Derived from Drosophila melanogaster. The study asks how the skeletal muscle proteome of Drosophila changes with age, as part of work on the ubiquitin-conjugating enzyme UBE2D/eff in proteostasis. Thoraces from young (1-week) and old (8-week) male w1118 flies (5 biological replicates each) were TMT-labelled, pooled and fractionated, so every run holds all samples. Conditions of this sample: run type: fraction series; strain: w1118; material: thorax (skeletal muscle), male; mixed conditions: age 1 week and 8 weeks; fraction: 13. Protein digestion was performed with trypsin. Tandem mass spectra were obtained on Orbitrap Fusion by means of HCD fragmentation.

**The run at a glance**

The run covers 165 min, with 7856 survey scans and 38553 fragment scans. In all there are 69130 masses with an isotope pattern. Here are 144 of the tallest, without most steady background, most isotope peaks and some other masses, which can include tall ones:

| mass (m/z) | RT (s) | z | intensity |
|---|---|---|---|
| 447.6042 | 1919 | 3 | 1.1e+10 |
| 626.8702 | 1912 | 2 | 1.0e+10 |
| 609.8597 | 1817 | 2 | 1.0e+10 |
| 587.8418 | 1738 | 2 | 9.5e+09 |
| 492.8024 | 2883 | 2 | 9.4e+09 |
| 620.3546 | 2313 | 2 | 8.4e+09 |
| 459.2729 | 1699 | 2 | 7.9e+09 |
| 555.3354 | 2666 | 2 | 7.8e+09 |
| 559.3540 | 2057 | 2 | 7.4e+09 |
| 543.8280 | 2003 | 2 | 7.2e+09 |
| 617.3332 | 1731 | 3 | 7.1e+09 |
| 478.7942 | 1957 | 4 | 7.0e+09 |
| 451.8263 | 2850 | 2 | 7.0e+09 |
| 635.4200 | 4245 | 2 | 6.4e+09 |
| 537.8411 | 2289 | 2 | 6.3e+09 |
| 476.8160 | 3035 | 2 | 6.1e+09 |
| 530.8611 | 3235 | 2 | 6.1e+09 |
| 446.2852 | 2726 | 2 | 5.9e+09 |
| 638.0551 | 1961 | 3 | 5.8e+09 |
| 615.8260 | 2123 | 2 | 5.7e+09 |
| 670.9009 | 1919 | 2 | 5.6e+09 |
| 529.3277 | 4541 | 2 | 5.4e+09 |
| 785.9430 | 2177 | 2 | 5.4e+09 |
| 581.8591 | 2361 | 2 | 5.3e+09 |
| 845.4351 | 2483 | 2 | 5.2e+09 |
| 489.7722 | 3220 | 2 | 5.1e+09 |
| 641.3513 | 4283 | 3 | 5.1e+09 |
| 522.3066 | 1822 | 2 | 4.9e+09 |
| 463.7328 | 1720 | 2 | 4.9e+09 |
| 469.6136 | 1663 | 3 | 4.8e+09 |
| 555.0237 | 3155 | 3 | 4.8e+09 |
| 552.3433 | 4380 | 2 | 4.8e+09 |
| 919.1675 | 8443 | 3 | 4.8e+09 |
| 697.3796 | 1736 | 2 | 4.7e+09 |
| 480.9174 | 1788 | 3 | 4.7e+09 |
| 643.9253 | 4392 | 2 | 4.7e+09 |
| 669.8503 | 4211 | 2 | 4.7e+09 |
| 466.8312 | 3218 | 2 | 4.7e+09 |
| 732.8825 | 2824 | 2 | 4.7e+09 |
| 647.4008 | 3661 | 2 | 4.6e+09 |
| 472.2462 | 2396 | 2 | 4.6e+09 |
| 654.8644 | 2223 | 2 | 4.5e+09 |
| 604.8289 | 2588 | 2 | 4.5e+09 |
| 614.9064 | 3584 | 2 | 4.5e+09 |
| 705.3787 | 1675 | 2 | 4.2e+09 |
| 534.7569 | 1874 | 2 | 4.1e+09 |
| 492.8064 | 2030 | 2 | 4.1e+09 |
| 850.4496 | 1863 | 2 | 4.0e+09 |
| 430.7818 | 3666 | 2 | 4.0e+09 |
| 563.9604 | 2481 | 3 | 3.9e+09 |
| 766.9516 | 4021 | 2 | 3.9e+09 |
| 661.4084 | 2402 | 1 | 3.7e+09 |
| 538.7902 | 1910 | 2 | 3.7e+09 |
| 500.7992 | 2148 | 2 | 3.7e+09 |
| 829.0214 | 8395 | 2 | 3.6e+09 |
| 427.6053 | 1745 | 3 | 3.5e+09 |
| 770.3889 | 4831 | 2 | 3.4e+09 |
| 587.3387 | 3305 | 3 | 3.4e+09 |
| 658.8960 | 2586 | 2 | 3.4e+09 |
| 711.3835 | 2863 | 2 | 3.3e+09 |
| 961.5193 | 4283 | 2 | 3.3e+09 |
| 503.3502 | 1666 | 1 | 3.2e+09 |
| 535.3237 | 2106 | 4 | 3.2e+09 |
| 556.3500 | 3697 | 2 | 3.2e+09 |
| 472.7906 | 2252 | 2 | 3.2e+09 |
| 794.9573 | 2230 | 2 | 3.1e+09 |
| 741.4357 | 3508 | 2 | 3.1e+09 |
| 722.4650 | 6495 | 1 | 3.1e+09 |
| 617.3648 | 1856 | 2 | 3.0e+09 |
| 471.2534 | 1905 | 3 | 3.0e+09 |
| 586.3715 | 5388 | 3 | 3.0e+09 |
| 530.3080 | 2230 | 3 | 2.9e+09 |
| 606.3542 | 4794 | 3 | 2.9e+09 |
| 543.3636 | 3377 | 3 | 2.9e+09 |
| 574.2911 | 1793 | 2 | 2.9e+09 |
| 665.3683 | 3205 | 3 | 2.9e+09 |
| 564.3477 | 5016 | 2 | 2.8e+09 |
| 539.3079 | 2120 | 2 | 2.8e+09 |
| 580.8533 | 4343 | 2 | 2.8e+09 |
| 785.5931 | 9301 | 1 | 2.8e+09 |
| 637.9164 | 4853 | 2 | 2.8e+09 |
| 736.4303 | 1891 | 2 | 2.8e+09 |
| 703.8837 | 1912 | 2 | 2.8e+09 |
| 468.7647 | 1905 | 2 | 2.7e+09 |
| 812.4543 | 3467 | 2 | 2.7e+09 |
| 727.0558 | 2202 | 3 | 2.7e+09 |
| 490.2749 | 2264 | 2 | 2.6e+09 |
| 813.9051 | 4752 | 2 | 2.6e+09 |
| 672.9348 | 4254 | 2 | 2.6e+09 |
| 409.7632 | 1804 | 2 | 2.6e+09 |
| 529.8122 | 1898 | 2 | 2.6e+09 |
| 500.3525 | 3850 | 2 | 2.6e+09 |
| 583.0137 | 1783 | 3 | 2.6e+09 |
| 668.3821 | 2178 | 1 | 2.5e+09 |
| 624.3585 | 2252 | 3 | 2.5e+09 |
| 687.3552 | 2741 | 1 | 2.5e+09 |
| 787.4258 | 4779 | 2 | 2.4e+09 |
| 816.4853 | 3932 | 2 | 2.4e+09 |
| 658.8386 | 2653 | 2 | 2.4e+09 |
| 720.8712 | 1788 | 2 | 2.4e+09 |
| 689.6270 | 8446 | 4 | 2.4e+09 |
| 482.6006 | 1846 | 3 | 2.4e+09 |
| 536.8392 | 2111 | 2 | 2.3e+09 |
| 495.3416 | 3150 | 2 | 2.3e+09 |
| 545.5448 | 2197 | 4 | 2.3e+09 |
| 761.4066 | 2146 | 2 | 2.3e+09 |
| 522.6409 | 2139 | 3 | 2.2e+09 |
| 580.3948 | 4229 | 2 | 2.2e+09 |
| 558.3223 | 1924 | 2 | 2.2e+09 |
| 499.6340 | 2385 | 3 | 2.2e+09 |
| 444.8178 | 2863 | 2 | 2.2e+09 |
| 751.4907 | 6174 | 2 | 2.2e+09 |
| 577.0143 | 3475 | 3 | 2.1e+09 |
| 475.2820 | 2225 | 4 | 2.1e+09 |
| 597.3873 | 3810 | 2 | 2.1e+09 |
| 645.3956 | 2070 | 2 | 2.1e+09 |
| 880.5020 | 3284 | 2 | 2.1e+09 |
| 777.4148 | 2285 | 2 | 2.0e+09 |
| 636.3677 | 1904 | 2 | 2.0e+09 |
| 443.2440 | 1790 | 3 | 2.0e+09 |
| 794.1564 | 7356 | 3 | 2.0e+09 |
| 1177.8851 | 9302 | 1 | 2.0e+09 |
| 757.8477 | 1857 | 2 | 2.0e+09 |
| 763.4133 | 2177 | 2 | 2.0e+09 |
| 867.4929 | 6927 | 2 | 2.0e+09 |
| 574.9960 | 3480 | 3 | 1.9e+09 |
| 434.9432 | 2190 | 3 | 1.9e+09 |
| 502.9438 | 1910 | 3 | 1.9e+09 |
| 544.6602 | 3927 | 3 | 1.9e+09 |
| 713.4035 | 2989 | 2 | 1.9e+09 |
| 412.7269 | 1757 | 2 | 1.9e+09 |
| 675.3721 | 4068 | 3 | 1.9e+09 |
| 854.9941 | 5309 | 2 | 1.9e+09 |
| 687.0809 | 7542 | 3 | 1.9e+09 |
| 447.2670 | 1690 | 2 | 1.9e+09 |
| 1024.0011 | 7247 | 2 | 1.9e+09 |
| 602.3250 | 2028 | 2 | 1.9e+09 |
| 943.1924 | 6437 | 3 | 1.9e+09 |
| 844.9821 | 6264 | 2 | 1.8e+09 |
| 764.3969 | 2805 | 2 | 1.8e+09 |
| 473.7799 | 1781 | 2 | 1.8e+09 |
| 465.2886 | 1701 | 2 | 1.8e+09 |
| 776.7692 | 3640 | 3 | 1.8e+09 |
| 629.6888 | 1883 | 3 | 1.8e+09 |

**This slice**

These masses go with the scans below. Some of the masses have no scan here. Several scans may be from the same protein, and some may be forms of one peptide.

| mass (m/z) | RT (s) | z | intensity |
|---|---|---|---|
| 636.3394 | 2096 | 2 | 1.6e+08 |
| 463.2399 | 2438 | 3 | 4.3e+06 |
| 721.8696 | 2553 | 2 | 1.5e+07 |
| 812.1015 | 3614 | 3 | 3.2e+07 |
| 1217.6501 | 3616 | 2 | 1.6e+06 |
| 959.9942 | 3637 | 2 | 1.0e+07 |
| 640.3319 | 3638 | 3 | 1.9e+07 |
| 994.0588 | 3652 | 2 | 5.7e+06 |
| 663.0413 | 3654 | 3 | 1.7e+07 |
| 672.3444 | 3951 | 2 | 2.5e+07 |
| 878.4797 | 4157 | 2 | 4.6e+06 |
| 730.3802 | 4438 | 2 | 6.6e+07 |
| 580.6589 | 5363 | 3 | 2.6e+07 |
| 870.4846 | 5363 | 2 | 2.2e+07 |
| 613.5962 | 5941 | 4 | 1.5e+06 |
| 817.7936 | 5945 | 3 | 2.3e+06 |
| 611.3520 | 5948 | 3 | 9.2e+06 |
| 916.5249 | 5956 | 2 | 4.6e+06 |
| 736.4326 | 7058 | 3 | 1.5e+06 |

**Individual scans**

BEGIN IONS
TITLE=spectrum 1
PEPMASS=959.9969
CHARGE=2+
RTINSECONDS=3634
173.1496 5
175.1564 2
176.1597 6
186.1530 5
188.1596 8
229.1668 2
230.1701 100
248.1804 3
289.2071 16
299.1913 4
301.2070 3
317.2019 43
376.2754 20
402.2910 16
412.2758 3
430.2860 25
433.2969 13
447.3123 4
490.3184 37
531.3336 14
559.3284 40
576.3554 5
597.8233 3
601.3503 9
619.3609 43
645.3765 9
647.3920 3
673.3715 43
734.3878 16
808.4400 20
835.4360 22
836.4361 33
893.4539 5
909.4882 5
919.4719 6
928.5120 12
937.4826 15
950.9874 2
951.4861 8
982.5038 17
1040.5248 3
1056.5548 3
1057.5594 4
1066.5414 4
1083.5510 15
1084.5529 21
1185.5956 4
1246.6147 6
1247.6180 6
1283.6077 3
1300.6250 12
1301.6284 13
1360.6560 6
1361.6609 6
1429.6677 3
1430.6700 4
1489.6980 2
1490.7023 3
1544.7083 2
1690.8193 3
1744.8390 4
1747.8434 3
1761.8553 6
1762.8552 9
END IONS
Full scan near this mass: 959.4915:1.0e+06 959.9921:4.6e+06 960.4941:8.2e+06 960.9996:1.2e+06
Rank 1: (+229.16)-SLENYTFTDEGGK(+229.16) 99%
Protein: Liquid facets-Related, isoform D (lqfR, Q8IN05)
Labelled peaks:
- cleaved tag, 230.1701
- b4, 673.3715
- y4, 619.3609
- b1, 317.2019
- b3, 559.3284
- y3, 490.3184
- b5, 836.4361
- b2, 430.2860
- y6, 835.4360
- b7, 1084.5529
- a5, 808.4400
- y1, 376.2754
- y7, 982.5038
- y5, 734.3878
- a2, 402.2910
- a1, 289.2071
- b6, 937.4826
- y8, 1083.5510
- a3, 531.3336
- b9 isotope, 1301.6284
- y2, 433.2969
- b9, 1300.6250
- y4-H2O, 601.3503
- a4, 645.3765
- prec-NH3++, 951.4861
- y9 isotope, 1247.6180
- y9, 1246.6147
- y10 isotope, 1361.6609
- b6-H2O, 919.4719
- y10, 1360.6560
- a6, 909.4882
- b7-H2O, 1066.5414
- b8, 1185.5956
- a7 isotope, 1057.5594
- b10 isotope, 1430.6700
- a7, 1056.5548
- y11 isotope, 1490.7023
- b10, 1429.6677
- b9-NH3, 1283.6077
- b2-H2O, 412.2758
- y11, 1489.6980
- prec-H2O++, 950.9874

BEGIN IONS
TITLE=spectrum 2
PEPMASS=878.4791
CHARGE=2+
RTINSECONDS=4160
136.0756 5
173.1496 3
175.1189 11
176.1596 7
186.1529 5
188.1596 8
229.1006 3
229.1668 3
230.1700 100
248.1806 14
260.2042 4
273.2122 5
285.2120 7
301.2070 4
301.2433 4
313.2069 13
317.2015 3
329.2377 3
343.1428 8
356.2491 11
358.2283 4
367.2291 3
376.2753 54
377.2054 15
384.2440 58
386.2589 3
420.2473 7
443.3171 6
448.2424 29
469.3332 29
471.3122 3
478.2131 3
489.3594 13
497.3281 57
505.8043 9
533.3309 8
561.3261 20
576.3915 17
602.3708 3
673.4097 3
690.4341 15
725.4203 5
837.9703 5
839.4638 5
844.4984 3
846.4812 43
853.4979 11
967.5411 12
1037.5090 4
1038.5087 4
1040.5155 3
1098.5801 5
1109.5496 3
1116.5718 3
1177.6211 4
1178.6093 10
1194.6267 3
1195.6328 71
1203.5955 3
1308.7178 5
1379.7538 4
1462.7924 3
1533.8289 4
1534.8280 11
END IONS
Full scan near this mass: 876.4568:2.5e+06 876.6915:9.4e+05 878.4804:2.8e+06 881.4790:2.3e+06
Rank 1: (+229.16)-M(+15.99)AIPMNYNSLK(+229.16) 99%
Protein: Uncharacterized protein, isoform T (10737, B7YZL3)
Labelled peaks:
- cleaved tag, 230.1700
- y8, 1195.6328
- b2-CH4SO, 384.2440
- b3-CH4SO, 497.3281
- y1, 376.2753
- prec-CH4SO++, 846.4812
- b2, 448.2424
- b3, 561.3261
- y3, 576.3915
- y4, 690.4341
- b1, 377.2054
- y2, 489.3594
- y6, 967.5411
- y5, 853.4979
- y8-NH3, 1178.6093
- a3, 533.3309
- int PMN, 343.1428
- a2, 420.2473
- imm Y, 136.0756
- b5-CH4SO, 725.4203
- b6-CH4SO, 839.4638
- y7, 1098.5801
- y9, 1308.7178
- y10, 1379.7538
- y8-H2O, 1177.6211
- y4-NH3, 673.4097
- b8-CH4SO, 1116.5718
- b9-CH4SO, 1203.5955

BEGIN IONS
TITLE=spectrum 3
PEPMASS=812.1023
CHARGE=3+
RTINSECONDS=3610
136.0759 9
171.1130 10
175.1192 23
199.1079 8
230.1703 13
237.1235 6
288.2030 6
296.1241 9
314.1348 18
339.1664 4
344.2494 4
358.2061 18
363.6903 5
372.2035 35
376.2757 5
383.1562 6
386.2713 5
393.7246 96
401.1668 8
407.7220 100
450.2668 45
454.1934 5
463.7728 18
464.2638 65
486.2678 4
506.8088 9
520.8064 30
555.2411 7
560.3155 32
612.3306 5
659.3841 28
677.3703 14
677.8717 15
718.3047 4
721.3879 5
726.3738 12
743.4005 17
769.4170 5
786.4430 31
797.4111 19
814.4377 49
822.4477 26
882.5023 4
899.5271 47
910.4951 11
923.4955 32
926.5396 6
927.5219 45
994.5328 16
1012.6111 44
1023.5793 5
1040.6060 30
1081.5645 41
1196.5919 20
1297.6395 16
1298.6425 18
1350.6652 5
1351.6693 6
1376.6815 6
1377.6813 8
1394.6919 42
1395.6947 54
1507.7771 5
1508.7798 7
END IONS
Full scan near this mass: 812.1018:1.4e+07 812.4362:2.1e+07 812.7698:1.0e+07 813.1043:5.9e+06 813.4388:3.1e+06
Rank 1: (+229.16)-RENNAILPTDSATYVGNTLR 99%
Protein: Lachesin (Lac, Q24372)
Labelled peaks:
- b5++, 407.7220
- b6++, 464.2638
- y13 isotope, 1395.6947
- b5, 814.4377
- a6, 899.5271
- b6, 927.5219
- a7, 1012.6111
- y13, 1394.6919
- y10, 1081.5645
- b4++, 372.2035
- y8, 923.4955
- y5, 560.3155
- a5, 786.4430
- b7++, 520.8064
- b7, 1040.6060
- y6, 659.3841
- y7, 822.4477
- y1, 175.1192
- y11, 1196.5919
- b5-NH3, 797.4111
- y12 isotope, 1298.6425
- int PTD, 314.1348
- b4, 743.4005
- y9, 994.5328
- y12, 1297.6395
- b10++ isotope, 677.8717
- b10++, 677.3703
- cleaved tag, 230.1703
- b4-NH3, 726.3738
- b6-NH3, 910.4951
- int PT-CO, 171.1130
- int PTD-H2O, 296.1241
- imm Y, 136.0759
- int PTDS, 401.1668
- int PT, 199.1079
- y13-H2O isotope, 1377.6813
- y14 isotope, 1508.7798
- y13-H2O, 1376.6815
- y2, 288.2030
- b4-NH3++, 363.6903
- y14, 1507.7771
- b7-NH3, 1023.5793
- b3-NH3, 612.3306
- b1, 386.2713
- y4-NH3, 486.2678

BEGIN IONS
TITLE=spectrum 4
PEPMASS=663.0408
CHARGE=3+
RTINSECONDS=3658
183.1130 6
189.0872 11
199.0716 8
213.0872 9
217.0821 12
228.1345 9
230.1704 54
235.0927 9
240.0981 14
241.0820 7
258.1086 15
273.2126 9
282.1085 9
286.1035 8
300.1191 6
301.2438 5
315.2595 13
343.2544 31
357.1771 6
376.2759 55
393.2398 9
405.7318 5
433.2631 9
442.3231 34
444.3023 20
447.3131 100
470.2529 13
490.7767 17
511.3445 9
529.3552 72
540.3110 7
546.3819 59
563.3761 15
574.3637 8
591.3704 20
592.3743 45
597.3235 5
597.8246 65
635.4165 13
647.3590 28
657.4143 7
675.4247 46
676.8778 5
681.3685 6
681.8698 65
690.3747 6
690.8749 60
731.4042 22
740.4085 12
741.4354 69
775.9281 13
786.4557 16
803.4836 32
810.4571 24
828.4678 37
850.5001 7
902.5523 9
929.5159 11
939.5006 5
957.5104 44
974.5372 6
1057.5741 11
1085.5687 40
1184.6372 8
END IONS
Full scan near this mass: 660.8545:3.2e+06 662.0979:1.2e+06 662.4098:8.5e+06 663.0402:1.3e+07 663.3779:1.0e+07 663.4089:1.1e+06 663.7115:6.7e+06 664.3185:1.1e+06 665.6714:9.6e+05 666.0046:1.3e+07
Rank 1: (+229.16)-LVSPDSEQVQEVAK(+229.16) 99%
Protein: Grik, isoform C (Grik, A0A0B4KHJ0)
Labelled peaks:
- y2, 447.3131
- b3, 529.3552
- b5, 741.4354
- y3, 546.3819
- y1, 376.2759
- cleaved tag, 230.1704
- y4, 675.4247
- b7, 957.5104
- b8, 1085.5687
- b6, 828.4678
- b2, 442.3231
- y5, 803.4836
- b1, 343.2544
- b6-H2O, 810.4571
- y5-NH3, 786.4557
- int EQ, 258.1086
- int EQ-H2O, 240.0981
- a1, 315.2595
- int SE, 217.0821
- a7, 929.5159
- int SE-CO, 189.0872
- a8, 1057.5741
- y5-H2O++, 393.2398
- y6, 902.5523
- int SPD-H2O, 282.1085
- int PD, 213.0872
- int QV, 228.1345
- b3-H2O, 511.3445
- b9, 1184.6372
- int SE-H2O, 199.0716
- y4-H2O, 657.4143
- int EQV, 357.1771
- int SPD, 300.1191
- b7-H2O, 939.5006

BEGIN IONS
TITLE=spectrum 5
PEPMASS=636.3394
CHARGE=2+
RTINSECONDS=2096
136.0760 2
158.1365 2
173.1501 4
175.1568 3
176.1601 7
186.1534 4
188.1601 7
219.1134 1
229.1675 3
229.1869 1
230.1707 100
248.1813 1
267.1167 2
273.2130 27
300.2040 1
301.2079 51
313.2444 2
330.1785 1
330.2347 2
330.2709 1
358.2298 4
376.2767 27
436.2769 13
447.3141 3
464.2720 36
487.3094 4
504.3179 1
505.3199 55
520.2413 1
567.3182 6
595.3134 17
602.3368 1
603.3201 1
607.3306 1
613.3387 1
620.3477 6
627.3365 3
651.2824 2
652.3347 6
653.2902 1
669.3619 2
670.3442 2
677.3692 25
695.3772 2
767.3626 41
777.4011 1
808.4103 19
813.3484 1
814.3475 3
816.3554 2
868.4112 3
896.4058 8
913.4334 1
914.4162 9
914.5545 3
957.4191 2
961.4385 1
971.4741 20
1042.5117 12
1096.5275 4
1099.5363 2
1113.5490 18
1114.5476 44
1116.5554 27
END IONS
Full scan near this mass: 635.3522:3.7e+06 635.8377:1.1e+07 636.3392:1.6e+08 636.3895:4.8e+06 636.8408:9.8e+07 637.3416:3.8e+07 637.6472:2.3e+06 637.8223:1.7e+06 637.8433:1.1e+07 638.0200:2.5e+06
Rank 1: (+229.16)-AYMGDEK(+229.16) 99%
Protein: GH01974p (Nepl15, Q95U74)
Labelled peaks:
- cleaved tag, 230.1707
- y2, 505.3199
- b1, 301.2079
- b5, 767.3626
- b2, 464.2720
- a1, 273.2130
- y1, 376.2767
- y4, 677.3692
- y6, 971.4741
- y5, 808.4103
- b3, 595.3134
- a2, 436.2769
- b6, 896.4058
- y3, 620.3477
- b4, 652.3347
- a3, 567.3182
- y2-H2O, 487.3094
- prec-H2O++, 627.3365
- a6, 868.4112
- imm Y, 136.0760
- y3-H2O, 602.3368
- y3-NH3, 603.3201

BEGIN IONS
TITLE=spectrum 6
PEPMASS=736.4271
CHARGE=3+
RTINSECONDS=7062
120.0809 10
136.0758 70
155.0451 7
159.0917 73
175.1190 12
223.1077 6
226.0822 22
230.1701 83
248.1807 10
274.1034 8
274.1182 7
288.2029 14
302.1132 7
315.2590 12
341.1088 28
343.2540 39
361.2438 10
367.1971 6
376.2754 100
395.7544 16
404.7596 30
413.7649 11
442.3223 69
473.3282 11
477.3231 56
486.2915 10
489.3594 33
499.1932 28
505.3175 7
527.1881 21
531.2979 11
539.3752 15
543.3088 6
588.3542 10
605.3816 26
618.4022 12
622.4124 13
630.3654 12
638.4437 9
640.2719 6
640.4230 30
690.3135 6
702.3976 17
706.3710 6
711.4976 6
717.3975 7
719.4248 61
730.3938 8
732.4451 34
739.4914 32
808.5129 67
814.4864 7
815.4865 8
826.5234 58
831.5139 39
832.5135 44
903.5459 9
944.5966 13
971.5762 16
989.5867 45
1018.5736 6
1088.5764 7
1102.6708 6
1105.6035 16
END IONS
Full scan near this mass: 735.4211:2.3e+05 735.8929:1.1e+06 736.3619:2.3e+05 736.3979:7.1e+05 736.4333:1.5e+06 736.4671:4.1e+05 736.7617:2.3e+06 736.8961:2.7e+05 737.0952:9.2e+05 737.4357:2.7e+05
Rank 1: (+229.16)-LVPTVSYISDAINQTK(+229.16) 99%
Protein: Acyl-coenzyme A oxidase 1 (Acox1, Q7KML2)
Labelled peaks:
- y1, 376.2754
- cleaved tag, 230.1701
- imm Y, 136.0758
- b2, 442.3223
- b6-H2O, 808.5129
- y4, 719.4248
- b6, 826.5234
- y2, 477.3231
- b7, 989.5867
- y5, 832.5135
- b1, 343.2540
- b5, 739.4914
- b4, 640.4230
- y3, 605.3816
- y4-NH3, 702.3976
- b7-H2O, 971.5762
- y8, 1105.6035
- b3, 539.3752
- b4-H2O, 622.4124
- a1, 315.2590
- y3-NH3, 588.3542
- y6, 903.5459
- y5-NH3, 815.4865
- int SDA, 274.1034
- y8-NH3, 1088.5764
- b8, 1102.6708
- y7, 1018.5736
- a5, 711.4976

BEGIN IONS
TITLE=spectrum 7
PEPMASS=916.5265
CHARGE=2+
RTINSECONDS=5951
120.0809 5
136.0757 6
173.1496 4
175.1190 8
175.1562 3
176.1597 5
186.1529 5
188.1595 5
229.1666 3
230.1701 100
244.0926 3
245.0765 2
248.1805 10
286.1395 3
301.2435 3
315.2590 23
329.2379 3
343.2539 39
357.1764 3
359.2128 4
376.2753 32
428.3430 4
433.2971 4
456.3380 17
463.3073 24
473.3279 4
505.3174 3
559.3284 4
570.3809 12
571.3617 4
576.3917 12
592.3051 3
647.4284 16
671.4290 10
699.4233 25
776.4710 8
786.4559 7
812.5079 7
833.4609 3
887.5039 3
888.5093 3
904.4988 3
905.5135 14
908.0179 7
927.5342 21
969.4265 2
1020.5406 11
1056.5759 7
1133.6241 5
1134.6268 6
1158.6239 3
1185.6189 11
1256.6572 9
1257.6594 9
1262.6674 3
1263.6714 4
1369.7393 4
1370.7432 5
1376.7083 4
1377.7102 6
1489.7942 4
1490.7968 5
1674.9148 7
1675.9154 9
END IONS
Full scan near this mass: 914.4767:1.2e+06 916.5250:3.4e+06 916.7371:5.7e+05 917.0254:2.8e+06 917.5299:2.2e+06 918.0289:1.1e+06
Rank 1: (+229.16)-LLNEIDEEALSK(+229.16) 99%
Protein: RE59088p (CT16355, Q9VKX6)
Labelled peaks:
- cleaved tag, 230.1701
- b1, 343.2539
- y1, 376.2753
- b4, 699.4233
- y2, 463.3073
- a1, 315.2590
- b6, 927.5342
- b2, 456.3380
- y4, 647.4284
- y6, 905.5135
- b3, 570.3809
- y3, 576.3917
- b8, 1185.6189
- y7, 1020.5406
- a4, 671.4290
- b9 isotope, 1257.6594
- b9, 1256.6572
- y5, 776.4710
- b5, 812.5079
- prec-NH3++, 908.0179
- b7, 1056.5759
- y10 isotope, 1377.7102
- y8 isotope, 1134.6268
- y11 isotope, 1490.7968
- y8, 1133.6241
- b10 isotope, 1370.7432
- y10, 1376.7083
- y11, 1489.7942
- a2, 428.3430
- y9 isotope, 1263.6714
- b10, 1369.7393
- y9, 1262.6674
- int LNE, 357.1764
- int NE, 244.0926
- y6-H2O isotope, 888.5093
- y6-H2O, 887.5039
- int DE, 245.0765

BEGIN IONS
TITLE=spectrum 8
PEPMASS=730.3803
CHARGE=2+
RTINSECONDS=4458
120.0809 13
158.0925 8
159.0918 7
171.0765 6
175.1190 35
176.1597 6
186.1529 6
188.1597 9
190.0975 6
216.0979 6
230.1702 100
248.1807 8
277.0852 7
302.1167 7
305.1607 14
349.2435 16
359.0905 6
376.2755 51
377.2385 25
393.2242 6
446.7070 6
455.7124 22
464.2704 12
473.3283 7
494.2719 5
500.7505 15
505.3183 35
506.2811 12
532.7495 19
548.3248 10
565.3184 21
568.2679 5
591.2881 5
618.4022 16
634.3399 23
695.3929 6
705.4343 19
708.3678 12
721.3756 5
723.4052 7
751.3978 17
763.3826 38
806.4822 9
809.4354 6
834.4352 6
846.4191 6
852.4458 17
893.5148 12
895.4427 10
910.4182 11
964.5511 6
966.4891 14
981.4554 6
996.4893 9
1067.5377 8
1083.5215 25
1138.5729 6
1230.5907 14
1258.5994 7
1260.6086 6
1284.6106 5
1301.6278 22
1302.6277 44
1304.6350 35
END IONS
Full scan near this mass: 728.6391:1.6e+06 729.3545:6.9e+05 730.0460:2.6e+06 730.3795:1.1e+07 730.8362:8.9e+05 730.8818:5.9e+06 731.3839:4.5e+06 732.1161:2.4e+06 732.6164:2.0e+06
Rank 1: (+229.16)-FSTWTNTAFR 99%
Protein: Epoxide hydrolase (Jheh2, Q8SZM7)
Labelled peaks:
- cleaved tag, 230.1702
- y1, 175.1190
- y9, 1083.5215
- b1, 377.2385
- b3, 565.3184
- b5, 852.4458
- b4, 751.3978
- a1, 349.2435
- b6, 966.4891
- y2-NH3, 305.1607
- imm F, 120.0809
- b2, 464.2704
- y7, 895.4427
- y8, 996.4893
- b7, 1067.5377
- y1-NH3, 158.0925
- imm W, 159.0918
- a4, 723.4052
- b5-H2O, 834.4352
- b8, 1138.5729
- y3, 393.2242
- prec-H2O++, 721.3756
- y5-NH3, 591.2881
- y4, 494.2719

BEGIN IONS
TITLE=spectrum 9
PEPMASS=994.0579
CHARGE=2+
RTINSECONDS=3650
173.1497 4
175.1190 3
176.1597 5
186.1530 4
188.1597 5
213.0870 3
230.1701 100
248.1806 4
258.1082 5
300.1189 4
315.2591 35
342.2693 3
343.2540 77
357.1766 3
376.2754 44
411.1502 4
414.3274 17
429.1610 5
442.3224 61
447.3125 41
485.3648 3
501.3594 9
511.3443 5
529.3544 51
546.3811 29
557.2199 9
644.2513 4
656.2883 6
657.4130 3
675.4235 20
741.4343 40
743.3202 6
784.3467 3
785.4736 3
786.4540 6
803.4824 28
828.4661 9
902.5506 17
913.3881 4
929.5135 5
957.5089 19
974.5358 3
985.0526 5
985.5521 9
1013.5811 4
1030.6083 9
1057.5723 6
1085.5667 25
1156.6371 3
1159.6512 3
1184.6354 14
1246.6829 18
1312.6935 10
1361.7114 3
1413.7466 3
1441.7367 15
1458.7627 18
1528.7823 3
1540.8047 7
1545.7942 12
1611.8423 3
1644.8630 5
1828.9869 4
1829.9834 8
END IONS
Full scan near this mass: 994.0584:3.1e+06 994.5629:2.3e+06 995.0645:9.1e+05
The same neutral mass as scan 4, at another charge and at about the same time. Shared peaks include that scan's b8, b9, y1, y2, y3, y4, y5 and y6.
Rank 1: (+229.16)-LVSPDSEQVQEVAK(+229.16) 99%
Protein: Grik, isoform C (Grik, A0A0B4KHJ0)
Labelled peaks:
- cleaved tag, 230.1701
- b1, 343.2540
- b2, 442.3224
- b3, 529.3544
- y1, 376.2754
- y2, 447.3125
- b5, 741.4343
- a1, 315.2591
- y3, 546.3811
- y5, 803.4824
- b8, 1085.5667
- y4, 675.4235
- b7, 957.5089
- y9, 1246.6829
- y11, 1458.7627
- a2, 414.3274
- y6, 902.5506
- b11, 1441.7367
- b9, 1184.6354
- y12, 1545.7942
- b10, 1312.6935
- b6, 828.4661
- y7, 1030.6083
- int PDSEQ, 557.2199
- a3, 501.3594
- prec-NH3++, 985.5521
- b12, 1540.8047
- y5-NH3, 786.4540
- int PDSEQV, 656.2883
- a8, 1057.5723
- y13, 1644.8630
- int PDSE, 429.1610
- prec-H2O++, 985.0526
- a7, 929.5135
- b3-H2O, 511.3443
- int EQ, 258.1082
- int SPD, 300.1189
- y7-NH3, 1013.5811
- int EQV, 357.1766
- a9, 1156.6371
- y8, 1159.6512
- y5-H2O, 785.4736
- b13, 1611.8423
- y4-H2O, 657.4130
- int PD, 213.0870
- y10, 1361.7114
- a11, 1413.7466

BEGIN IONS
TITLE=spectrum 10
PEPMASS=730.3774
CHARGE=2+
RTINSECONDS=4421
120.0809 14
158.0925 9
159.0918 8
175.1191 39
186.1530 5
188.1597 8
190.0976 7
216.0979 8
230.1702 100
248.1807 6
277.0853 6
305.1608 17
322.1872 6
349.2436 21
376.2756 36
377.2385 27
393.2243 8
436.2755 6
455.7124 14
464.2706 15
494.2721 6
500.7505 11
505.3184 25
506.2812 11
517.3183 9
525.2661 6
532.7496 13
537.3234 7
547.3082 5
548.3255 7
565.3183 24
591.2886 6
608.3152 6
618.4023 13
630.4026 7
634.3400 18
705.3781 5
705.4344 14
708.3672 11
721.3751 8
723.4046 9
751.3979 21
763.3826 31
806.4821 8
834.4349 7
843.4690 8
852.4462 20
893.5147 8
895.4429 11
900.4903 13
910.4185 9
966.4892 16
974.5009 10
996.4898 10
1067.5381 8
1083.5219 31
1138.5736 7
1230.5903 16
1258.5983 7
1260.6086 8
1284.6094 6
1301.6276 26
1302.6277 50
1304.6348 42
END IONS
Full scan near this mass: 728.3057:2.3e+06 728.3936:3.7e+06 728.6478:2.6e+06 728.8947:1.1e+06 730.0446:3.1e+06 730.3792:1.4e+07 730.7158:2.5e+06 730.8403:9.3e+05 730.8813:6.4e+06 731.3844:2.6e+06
The same precursor as scan 8. The peaks in common include that scan's b7, b8, y1, y3, y4, y7, y8 and y9.
Rank 1: (+229.16)-FSTWTNTAFR 99%
Protein: Epoxide hydrolase (Jheh2, Q8SZM7)
Labelled peaks:
- cleaved tag, 230.1702
- y1, 175.1191
- y9, 1083.5219
- b1, 377.2385
- b3, 565.3183
- b4, 751.3979
- a1, 349.2436
- b5, 852.4462
- y2-NH3, 305.1608
- b6, 966.4892
- b2, 464.2706
- imm F, 120.0809
- y7, 895.4429
- y8, 996.4898
- a4, 723.4046
- y1-NH3, 158.0925
- b7, 1067.5381
- imm W, 159.0918
- prec-H2O++, 721.3751
- y3, 393.2243
- b8, 1138.5736
- b5-H2O, 834.4349
- a3, 537.3234
- a2, 436.2755
- y5, 608.3152
- y5-NH3, 591.2886
- y2, 322.1872
- y4, 494.2721
- b3-H2O, 547.3082

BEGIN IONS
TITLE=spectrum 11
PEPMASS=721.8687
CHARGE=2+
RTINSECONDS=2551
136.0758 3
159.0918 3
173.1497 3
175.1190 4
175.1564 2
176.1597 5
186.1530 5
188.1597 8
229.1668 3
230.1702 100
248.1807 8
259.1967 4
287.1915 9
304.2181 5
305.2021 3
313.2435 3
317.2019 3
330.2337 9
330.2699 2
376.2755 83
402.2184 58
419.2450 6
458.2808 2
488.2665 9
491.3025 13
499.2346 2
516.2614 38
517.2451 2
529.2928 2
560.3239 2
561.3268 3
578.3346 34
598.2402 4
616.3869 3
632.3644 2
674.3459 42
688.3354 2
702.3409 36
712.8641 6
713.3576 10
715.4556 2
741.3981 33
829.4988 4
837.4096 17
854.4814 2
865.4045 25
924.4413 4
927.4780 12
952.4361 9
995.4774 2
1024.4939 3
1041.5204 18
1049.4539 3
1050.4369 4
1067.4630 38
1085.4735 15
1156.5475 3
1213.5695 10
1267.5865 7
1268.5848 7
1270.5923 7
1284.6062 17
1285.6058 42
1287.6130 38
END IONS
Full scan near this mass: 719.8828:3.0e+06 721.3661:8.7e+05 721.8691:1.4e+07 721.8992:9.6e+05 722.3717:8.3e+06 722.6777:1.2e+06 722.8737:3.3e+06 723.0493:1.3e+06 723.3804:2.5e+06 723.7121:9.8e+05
Rank 1: (+229.16)-GDNWYSDK(+229.16) 99%
Protein: Liquid facets-Related, isoform D (lqfR, Q8IN05)
Labelled peaks:
- cleaved tag, 230.1702
- y1, 376.2755
- b2, 402.2184
- a4, 674.3459
- b3, 516.2614
- b7, 1067.4630
- b4, 702.3409
- y3, 578.3346
- y4, 741.3981
- b5, 865.4045
- y6, 1041.5204
- a5, 837.4096
- y2, 491.3025
- y5, 927.4780
- prec-NH3++, 713.3576
- a3, 488.2665
- b1, 287.1915
- b6, 952.4361
- prec-H2O++, 712.8641
- a1, 259.1967
- b7-NH3, 1050.4369
- a6, 924.4413
- y7, 1156.5475
- imm W, 159.0918
- y6-NH3, 1024.4939
- imm Y, 136.0758
- b7-H2O, 1049.4539
- b3-NH3, 499.2346
- y3-H2O, 560.3239

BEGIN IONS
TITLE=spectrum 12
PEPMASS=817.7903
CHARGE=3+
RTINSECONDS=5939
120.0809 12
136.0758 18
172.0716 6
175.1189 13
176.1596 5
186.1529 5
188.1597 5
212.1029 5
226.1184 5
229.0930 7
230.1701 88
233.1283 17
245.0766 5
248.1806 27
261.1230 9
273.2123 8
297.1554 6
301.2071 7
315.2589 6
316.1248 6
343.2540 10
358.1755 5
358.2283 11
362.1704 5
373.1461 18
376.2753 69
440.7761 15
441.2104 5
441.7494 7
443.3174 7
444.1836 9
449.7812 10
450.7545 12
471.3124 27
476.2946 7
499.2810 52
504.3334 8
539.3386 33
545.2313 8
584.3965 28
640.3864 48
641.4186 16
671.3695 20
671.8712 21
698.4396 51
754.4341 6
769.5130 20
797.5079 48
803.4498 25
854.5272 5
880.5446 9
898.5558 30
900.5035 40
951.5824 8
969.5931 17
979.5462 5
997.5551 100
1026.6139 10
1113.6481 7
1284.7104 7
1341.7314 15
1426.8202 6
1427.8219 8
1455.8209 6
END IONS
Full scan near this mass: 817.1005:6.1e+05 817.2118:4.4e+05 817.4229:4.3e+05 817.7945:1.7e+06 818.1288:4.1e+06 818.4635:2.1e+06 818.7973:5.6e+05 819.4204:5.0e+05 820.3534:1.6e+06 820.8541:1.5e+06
Rank 1: (+229.16)-AGLLGGVTAGSGNGLPPYTYK(+229.16) 99%
Protein: Axotactin (axo, M9PE65)
Labelled peaks:
- y6, 997.5551
- cleaved tag, 230.1701
- y1, 376.2753
- y6++, 499.2810
- b6, 698.4396
- y3, 640.3864
- b7, 797.5079
- y5, 900.5035
- y2, 539.3386
- b8, 898.5558
- b4, 584.3965
- b3, 471.3124
- y4, 803.4498
- a7, 769.5130
- imm Y, 136.0758
- b9, 969.5931
- int PY-CO, 233.1283
- b5, 641.4186
- b14, 1341.7314
- y5++, 450.7545
- b2, 358.2283
- b10, 1026.6139
- b8-H2O, 880.5446
- int PY, 261.1230
- b9-H2O, 951.5824
- a1, 273.2123
- b11, 1113.6481
- a3, 443.3174
- y5-H2O++, 441.7494
- b1, 301.2071
- int GNG, 229.0930
- b13, 1284.7104
- int GSGN, 316.1248
- int GN, 172.0716
- y6-H2O, 979.5462
- int PPY, 358.1755
- int PYT, 362.1704

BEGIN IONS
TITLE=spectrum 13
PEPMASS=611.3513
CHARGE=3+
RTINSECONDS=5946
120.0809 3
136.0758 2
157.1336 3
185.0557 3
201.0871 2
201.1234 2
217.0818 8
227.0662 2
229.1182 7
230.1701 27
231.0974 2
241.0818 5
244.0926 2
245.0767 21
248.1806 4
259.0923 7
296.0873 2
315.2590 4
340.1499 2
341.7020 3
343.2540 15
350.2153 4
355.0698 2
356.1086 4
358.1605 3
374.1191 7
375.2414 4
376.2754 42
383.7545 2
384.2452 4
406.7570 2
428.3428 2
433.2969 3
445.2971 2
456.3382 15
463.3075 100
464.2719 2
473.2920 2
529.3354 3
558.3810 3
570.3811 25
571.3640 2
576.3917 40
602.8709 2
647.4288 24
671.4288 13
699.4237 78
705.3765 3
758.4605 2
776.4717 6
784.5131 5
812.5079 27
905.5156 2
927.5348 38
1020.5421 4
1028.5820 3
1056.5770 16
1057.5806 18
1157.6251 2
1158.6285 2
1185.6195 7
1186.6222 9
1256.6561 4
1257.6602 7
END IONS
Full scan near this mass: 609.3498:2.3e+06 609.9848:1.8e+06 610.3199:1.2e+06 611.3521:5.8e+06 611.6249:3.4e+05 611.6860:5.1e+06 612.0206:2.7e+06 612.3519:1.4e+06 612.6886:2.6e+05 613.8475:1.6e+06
Same neutral mass as scan 7, in a different charge state and at about the same time. Recurring here: scan 7's b9, y1, y2, y3, y4, y5, y6 and y7.
Rank 1: (+229.16)-LLNEIDEEALSK(+229.16) 99%
Protein: RE59088p (CT16355, Q9VKX6)
Labelled peaks:
- y2, 463.3075
- b4, 699.4237
- y1, 376.2754
- y3, 576.3917
- b6, 927.5348
- b5, 812.5079
- cleaved tag, 230.1701
- b3, 570.3811
- y4, 647.4288
- int DE, 245.0767
- b7 isotope, 1057.5806
- b7, 1056.5770
- b2, 456.3382
- b1, 343.2540
- a4, 671.4288
- b8 isotope, 1186.6222
- int DE-CO, 217.0818
- int DEE, 374.1191
- b8, 1185.6195
- int EE, 259.0923
- int ID, 229.1182
- y5, 776.4717
- int EE-H2O, 241.0818
- a5, 784.5131
- int DEE-H2O, 356.1086
- a1, 315.2590
- y7, 1020.5421
- b9, 1256.6561
- a7, 1028.5820
- y3-H2O, 558.3810
- int EID, 358.1605
- y5-H2O, 758.4605
- y2-H2O, 445.2971
- a8 isotope, 1158.6285
- y6, 905.5156
- int EID-H2O, 340.1499
- int LS, 201.1234
- a8, 1157.6251
- int EA, 201.0871
- int DE-H2O, 227.0662
- int NE, 244.0926
- int EE-CO, 231.0974
- a2, 428.3428

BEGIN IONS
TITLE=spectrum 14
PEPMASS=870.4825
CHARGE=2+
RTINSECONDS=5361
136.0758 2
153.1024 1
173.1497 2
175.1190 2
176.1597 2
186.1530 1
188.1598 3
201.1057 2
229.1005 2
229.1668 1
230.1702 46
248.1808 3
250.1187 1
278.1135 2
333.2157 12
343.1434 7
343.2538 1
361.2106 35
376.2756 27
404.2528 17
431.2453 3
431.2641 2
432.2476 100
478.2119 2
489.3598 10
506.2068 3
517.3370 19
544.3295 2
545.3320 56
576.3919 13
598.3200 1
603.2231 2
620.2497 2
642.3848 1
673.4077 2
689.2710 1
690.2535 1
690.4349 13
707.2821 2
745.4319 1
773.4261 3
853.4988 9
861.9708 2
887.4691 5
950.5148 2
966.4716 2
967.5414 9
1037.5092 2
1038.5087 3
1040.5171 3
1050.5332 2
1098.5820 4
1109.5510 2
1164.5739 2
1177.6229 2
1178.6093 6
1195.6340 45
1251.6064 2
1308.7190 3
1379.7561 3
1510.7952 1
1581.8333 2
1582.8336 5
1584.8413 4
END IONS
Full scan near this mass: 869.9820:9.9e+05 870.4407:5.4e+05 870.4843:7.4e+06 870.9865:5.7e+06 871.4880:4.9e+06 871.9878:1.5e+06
Against scan 2, the neutral mass is about 15.99 Da lighter. Recurring here: scan 2's y3, y4, y5, y6, y7, y8, y9 and y10. Moved by the same mass: scan 2's b1 to 361.2106, b2 to 432.2476, b3 to 545.3320.
Rank 1: (+229.16)-MAIPMNYNSLK(+229.16) 99%
Protein: Uncharacterized protein, isoform T (10737, B7YZL3)
Labelled peaks:
- b2, 432.2476
- b3, 545.3320
- cleaved tag, 230.1702
- y8, 1195.6340
- b1, 361.2106
- y1, 376.2756
- a3, 517.3370
- a2, 404.2528
- y4, 690.4349
- y3, 576.3919
- a1, 333.2157
- y2, 489.3598
- y6, 967.5414
- y5, 853.4988
- int PMN, 343.1434
- y8-NH3, 1178.6093
- b6, 887.4691
- y7, 1098.5820
- b5, 773.4261
- y10, 1379.7561
- y9, 1308.7190
- int PMNY, 506.2068
- int PMNYN, 620.2497
- int PM, 229.1005
- y8-H2O, 1177.6229
- int PM-CO, 201.1057
- int PMNYNS, 707.2821
- b7, 1050.5332
- b8, 1164.5739
- y4-NH3, 673.4077
- prec-NH3++, 861.9708
- y6-NH3, 950.5148
- imm Y, 136.0758
- b9, 1251.6064
- int NY, 278.1135
- b4, 642.3848
- a5, 745.4319
- int NY-CO, 250.1187
- y8++, 598.3200

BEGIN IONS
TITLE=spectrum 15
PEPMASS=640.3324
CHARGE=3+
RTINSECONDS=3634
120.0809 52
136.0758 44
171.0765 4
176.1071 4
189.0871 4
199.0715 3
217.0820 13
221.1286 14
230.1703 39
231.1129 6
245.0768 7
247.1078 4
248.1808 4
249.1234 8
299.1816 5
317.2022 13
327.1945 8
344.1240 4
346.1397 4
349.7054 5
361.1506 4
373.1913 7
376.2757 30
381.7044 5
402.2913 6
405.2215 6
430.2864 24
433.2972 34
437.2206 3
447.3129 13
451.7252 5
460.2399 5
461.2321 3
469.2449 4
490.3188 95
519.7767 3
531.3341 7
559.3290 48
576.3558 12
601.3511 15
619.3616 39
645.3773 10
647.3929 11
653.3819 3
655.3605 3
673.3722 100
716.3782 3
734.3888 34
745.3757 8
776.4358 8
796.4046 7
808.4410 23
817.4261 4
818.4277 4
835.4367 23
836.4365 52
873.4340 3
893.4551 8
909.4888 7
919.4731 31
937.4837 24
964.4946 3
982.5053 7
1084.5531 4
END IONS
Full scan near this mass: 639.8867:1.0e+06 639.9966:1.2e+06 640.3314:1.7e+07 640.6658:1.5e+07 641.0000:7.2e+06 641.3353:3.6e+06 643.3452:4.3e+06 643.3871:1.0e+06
Same neutral mass as scan 1, in a different charge state and at about the same time. The peaks in common include that scan's b7, y1, y2, y3, y4, y5, y6 and y7.
Rank 1: (+229.16)-SLENYTFTDEGGK(+229.16) 99%
Protein: Liquid facets-Related, isoform D (lqfR, Q8IN05)
Labelled peaks:
- b4, 673.3722
- y3, 490.3188
- b5, 836.4365
- imm F, 120.0809
- b3, 559.3290
- imm Y, 136.0758
- y4, 619.3616
- cleaved tag, 230.1703
- y2, 433.2972
- y5, 734.3888
- b6-H2O, 919.4731
- y1, 376.2757
- b2, 430.2864
- b6, 937.4837
- a5, 808.4410
- y6, 835.4367
- y4-H2O, 601.3511
- int TF-CO, 221.1286
- b1, 317.2022
- int TD, 217.0820
- a4, 645.3773
- int TF, 249.1234
- y7, 982.5053
- a3, 531.3341
- a6, 909.4888
- int DE, 245.0768
- int TF-H2O, 231.1129
- a2, 402.2913
- int TD-CO, 189.0871
- b7, 1084.5531
- b5-H2O, 818.4277
- y6-H2O, 817.4261
- b4-H2O, 655.3605
- int TD-H2O, 199.0715
- y5-H2O, 716.3782
- y7-H2O, 964.4946

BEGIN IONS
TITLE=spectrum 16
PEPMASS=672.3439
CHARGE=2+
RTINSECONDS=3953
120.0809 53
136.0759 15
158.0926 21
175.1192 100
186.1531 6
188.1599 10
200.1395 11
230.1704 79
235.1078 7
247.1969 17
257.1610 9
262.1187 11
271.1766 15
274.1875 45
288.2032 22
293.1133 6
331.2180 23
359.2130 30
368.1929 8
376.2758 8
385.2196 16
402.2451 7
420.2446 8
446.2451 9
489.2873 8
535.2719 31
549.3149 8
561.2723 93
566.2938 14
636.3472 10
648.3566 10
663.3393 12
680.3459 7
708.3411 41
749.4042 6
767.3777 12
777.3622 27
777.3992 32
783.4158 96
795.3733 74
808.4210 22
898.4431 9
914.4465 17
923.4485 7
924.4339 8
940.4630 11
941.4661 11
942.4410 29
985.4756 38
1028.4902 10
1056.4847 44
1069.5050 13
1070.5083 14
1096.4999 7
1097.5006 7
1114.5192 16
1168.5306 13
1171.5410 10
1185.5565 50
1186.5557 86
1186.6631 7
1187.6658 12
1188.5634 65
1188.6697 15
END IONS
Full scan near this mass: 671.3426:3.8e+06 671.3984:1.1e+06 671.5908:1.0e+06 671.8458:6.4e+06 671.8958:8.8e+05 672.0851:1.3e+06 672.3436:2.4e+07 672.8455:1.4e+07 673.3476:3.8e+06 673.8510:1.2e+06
Rank 1: (+229.16)-ESDFSFNIR 99%
Protein: Axotactin (axo, M9PE65)
Labelled peaks:
- y1, 175.1192
- y6, 783.4158
- b3, 561.2723
- cleaved tag, 230.1704
- b5, 795.3733
- imm F, 120.0809
- b7, 1056.4847
- b4, 708.3411
- y8, 985.4756
- b1, 359.2130
- b6, 942.4410
- b5-H2O, 777.3622
- a1, 331.2180
- y2, 288.2032
- y1-NH3, 158.0926
- a6, 914.4465
- y3-NH3, 385.2196
- y2-NH3, 271.1766
- prec-H2O++, 663.3393
- a5, 767.3777
- int FN, 262.1187
- a7, 1028.4902
- y5, 636.3472
- b2, 446.2451
- y7, 898.4431
- y4, 549.3149
- b6-H2O, 924.4339
- y3, 402.2451
- int FS, 235.1078
- a4, 680.3459

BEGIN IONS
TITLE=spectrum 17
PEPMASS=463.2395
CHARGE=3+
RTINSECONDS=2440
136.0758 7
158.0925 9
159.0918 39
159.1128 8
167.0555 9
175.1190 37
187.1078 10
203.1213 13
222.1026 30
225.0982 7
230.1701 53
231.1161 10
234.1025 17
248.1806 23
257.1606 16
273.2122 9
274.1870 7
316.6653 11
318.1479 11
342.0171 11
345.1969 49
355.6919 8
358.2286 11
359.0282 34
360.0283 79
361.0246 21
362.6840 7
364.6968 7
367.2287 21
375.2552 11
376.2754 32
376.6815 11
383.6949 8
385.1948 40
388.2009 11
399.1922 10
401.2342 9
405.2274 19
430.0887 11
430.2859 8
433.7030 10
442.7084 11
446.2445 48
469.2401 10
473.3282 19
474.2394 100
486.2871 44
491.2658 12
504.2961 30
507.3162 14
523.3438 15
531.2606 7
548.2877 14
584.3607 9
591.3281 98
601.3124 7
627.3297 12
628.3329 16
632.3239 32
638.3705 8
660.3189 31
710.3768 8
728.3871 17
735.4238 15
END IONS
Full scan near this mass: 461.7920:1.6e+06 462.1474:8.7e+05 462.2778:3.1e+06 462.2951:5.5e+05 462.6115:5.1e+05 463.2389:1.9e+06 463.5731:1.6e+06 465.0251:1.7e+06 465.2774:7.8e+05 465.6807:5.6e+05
Rank 1: (+229.16)-DEWHSVMVR 99%
Protein: Axotactin (axo, M9PE65)
Labelled peaks:
- b2, 474.2394
- y5, 591.3281
- cleaved tag, 230.1701
- b1, 345.1969
- a2, 446.2445
- y4-H2O, 486.2871
- imm W, 159.0918
- y1, 175.1190
- a3, 632.3239
- b3, 660.3189
- y4, 504.2961
- y3, 405.2274
- y6, 728.3871
- y2-NH3, 257.1606
- int VM-CO, 203.1213
- y3-NH3, 388.2009
- b5++, 442.7084
- int SVM, 318.1479
- int VM, 231.1161
- b5-H2O++, 433.7030
- b4++, 399.1922
- int SV, 187.1078
- y1-NH3, 158.0925
- y6-H2O++, 355.6919
- y6-H2O, 710.3768
- int SV-CO, 159.1128
- int HS, 225.0982
- y6++, 364.6968
- y2, 274.1870

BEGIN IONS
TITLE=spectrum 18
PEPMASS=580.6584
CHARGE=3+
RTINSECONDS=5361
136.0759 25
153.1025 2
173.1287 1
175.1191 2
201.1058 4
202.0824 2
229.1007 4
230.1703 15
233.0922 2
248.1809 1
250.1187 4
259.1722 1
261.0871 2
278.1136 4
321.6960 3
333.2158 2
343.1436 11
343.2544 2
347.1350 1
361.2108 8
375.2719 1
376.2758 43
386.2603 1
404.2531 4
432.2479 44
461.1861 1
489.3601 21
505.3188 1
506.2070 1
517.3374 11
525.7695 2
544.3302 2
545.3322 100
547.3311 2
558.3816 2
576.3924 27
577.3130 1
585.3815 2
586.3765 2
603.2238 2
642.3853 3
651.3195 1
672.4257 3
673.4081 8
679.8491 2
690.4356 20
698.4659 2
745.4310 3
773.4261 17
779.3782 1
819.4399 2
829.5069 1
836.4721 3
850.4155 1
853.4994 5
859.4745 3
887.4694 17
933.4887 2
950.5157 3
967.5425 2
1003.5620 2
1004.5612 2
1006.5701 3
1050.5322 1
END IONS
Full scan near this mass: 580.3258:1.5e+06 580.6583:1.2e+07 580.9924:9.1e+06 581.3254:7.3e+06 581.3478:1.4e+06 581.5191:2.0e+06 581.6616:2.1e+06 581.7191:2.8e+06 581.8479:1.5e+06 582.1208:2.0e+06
The same neutral mass as scan 14, at another charge and at about the same time. Shared peaks include scan 14's b6, b7, y1, y2, y3, y4, y5 and y6.
Rank 1: (+229.16)-MAIPMNYNSLK(+229.16) 99%
Protein: Uncharacterized protein, isoform T (10737, B7YZL3)
Labelled peaks:
- b3, 545.3322
- b2, 432.2479
- y1, 376.2758
- y3, 576.3924
- imm Y, 136.0759
- y2, 489.3601
- y4, 690.4356
- b6, 887.4694
- b5, 773.4261
- cleaved tag, 230.1703
- a3, 517.3374
- int PMN, 343.1436
- y4-NH3, 673.4081
- b1, 361.2108
- y5, 853.4994
- int NY-CO, 250.1187
- a2, 404.2531
- int PM-CO, 201.1058
- int PM, 229.1007
- int NY, 278.1136
- a6, 859.4745
- a5, 745.4310
- y5-NH3, 836.4721
- b4, 642.3853
- y4-H2O, 672.4257
- y6-NH3, 950.5157
- y3-H2O, 558.3816
- y6, 967.5425
- a1, 333.2158
- int NS, 202.0824
- int PMNY, 506.2070
- b7, 1050.5322

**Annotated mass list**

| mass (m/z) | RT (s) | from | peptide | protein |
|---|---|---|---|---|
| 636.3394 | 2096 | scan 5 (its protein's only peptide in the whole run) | (+229.16)-AYMGDEK(+229.16) | Nepl15 (rests on one peptide) |
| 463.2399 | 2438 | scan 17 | (+229.16)-DEWHSVMVR | axo |
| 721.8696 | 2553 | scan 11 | (+229.16)-GDNWYSDK(+229.16) | lqfR |
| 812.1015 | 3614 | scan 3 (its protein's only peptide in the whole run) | (+229.16)-RENNAILPTDSATYVGNTLR | Lac (rests on one peptide) |
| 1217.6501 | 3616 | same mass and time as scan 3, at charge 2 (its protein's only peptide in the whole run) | (+229.16)-RENNAILPTDSATYVGNTLR | Lac (rests on one peptide) |
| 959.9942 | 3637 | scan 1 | (+229.16)-SLENYTFTDEGGK(+229.16) | lqfR |
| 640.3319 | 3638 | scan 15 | (+229.16)-SLENYTFTDEGGK(+229.16) | lqfR |
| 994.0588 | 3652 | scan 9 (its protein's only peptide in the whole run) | (+229.16)-LVSPDSEQVQEVAK(+229.16) | Grik (rests on one peptide) |
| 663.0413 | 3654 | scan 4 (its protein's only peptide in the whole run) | (+229.16)-LVSPDSEQVQEVAK(+229.16) | Grik (rests on one peptide) |
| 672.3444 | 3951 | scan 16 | (+229.16)-ESDFSFNIR | axo |
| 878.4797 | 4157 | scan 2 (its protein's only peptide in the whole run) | (+229.16)-M(+15.99)AIPMNYNSLK(+229.16) | Uncharacterized protein, isoform T (B7YZL3) (rests on one peptide) |
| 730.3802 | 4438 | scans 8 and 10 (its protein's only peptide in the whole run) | (+229.16)-FSTWTNTAFR | Jheh2 (rests on one peptide) |
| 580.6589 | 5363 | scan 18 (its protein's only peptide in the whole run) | (+229.16)-MAIPMNYNSLK(+229.16) | Uncharacterized protein, isoform T (B7YZL3) (rests on one peptide) |
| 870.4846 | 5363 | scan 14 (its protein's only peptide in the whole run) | (+229.16)-MAIPMNYNSLK(+229.16) | Uncharacterized protein, isoform T (B7YZL3) (rests on one peptide) |
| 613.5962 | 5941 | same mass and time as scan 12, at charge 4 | (+229.16)-AGLLGGVTAGSGNGLPPYTYK(+229.16) | axo |
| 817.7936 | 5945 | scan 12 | (+229.16)-AGLLGGVTAGSGNGLPPYTYK(+229.16) | axo |
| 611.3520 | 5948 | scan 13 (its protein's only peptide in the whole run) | (+229.16)-LLNEIDEEALSK(+229.16) | RE59088p (Q9VKX6) (rests on one peptide) |
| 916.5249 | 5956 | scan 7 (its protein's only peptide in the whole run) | (+229.16)-LLNEIDEEALSK(+229.16) | RE59088p (Q9VKX6) (rests on one peptide) |
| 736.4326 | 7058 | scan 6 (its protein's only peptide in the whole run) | (+229.16)-LVPTVSYISDAINQTK(+229.16) | Acox1 (rests on one peptide) |

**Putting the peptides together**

- Scans 1, 11 and 15: 2 peptides of Liquid facets-Related, isoform D (lqfR, Q8IN05). These scans cover residues 114-126 and 205-212 of its 1415 residues.
- Scans 12, 16 and 17: 3 peptides of Axotactin (axo, M9PE65). These scans cover residues 333-341, 946-954 and 1874-1894 of its 2179 residues.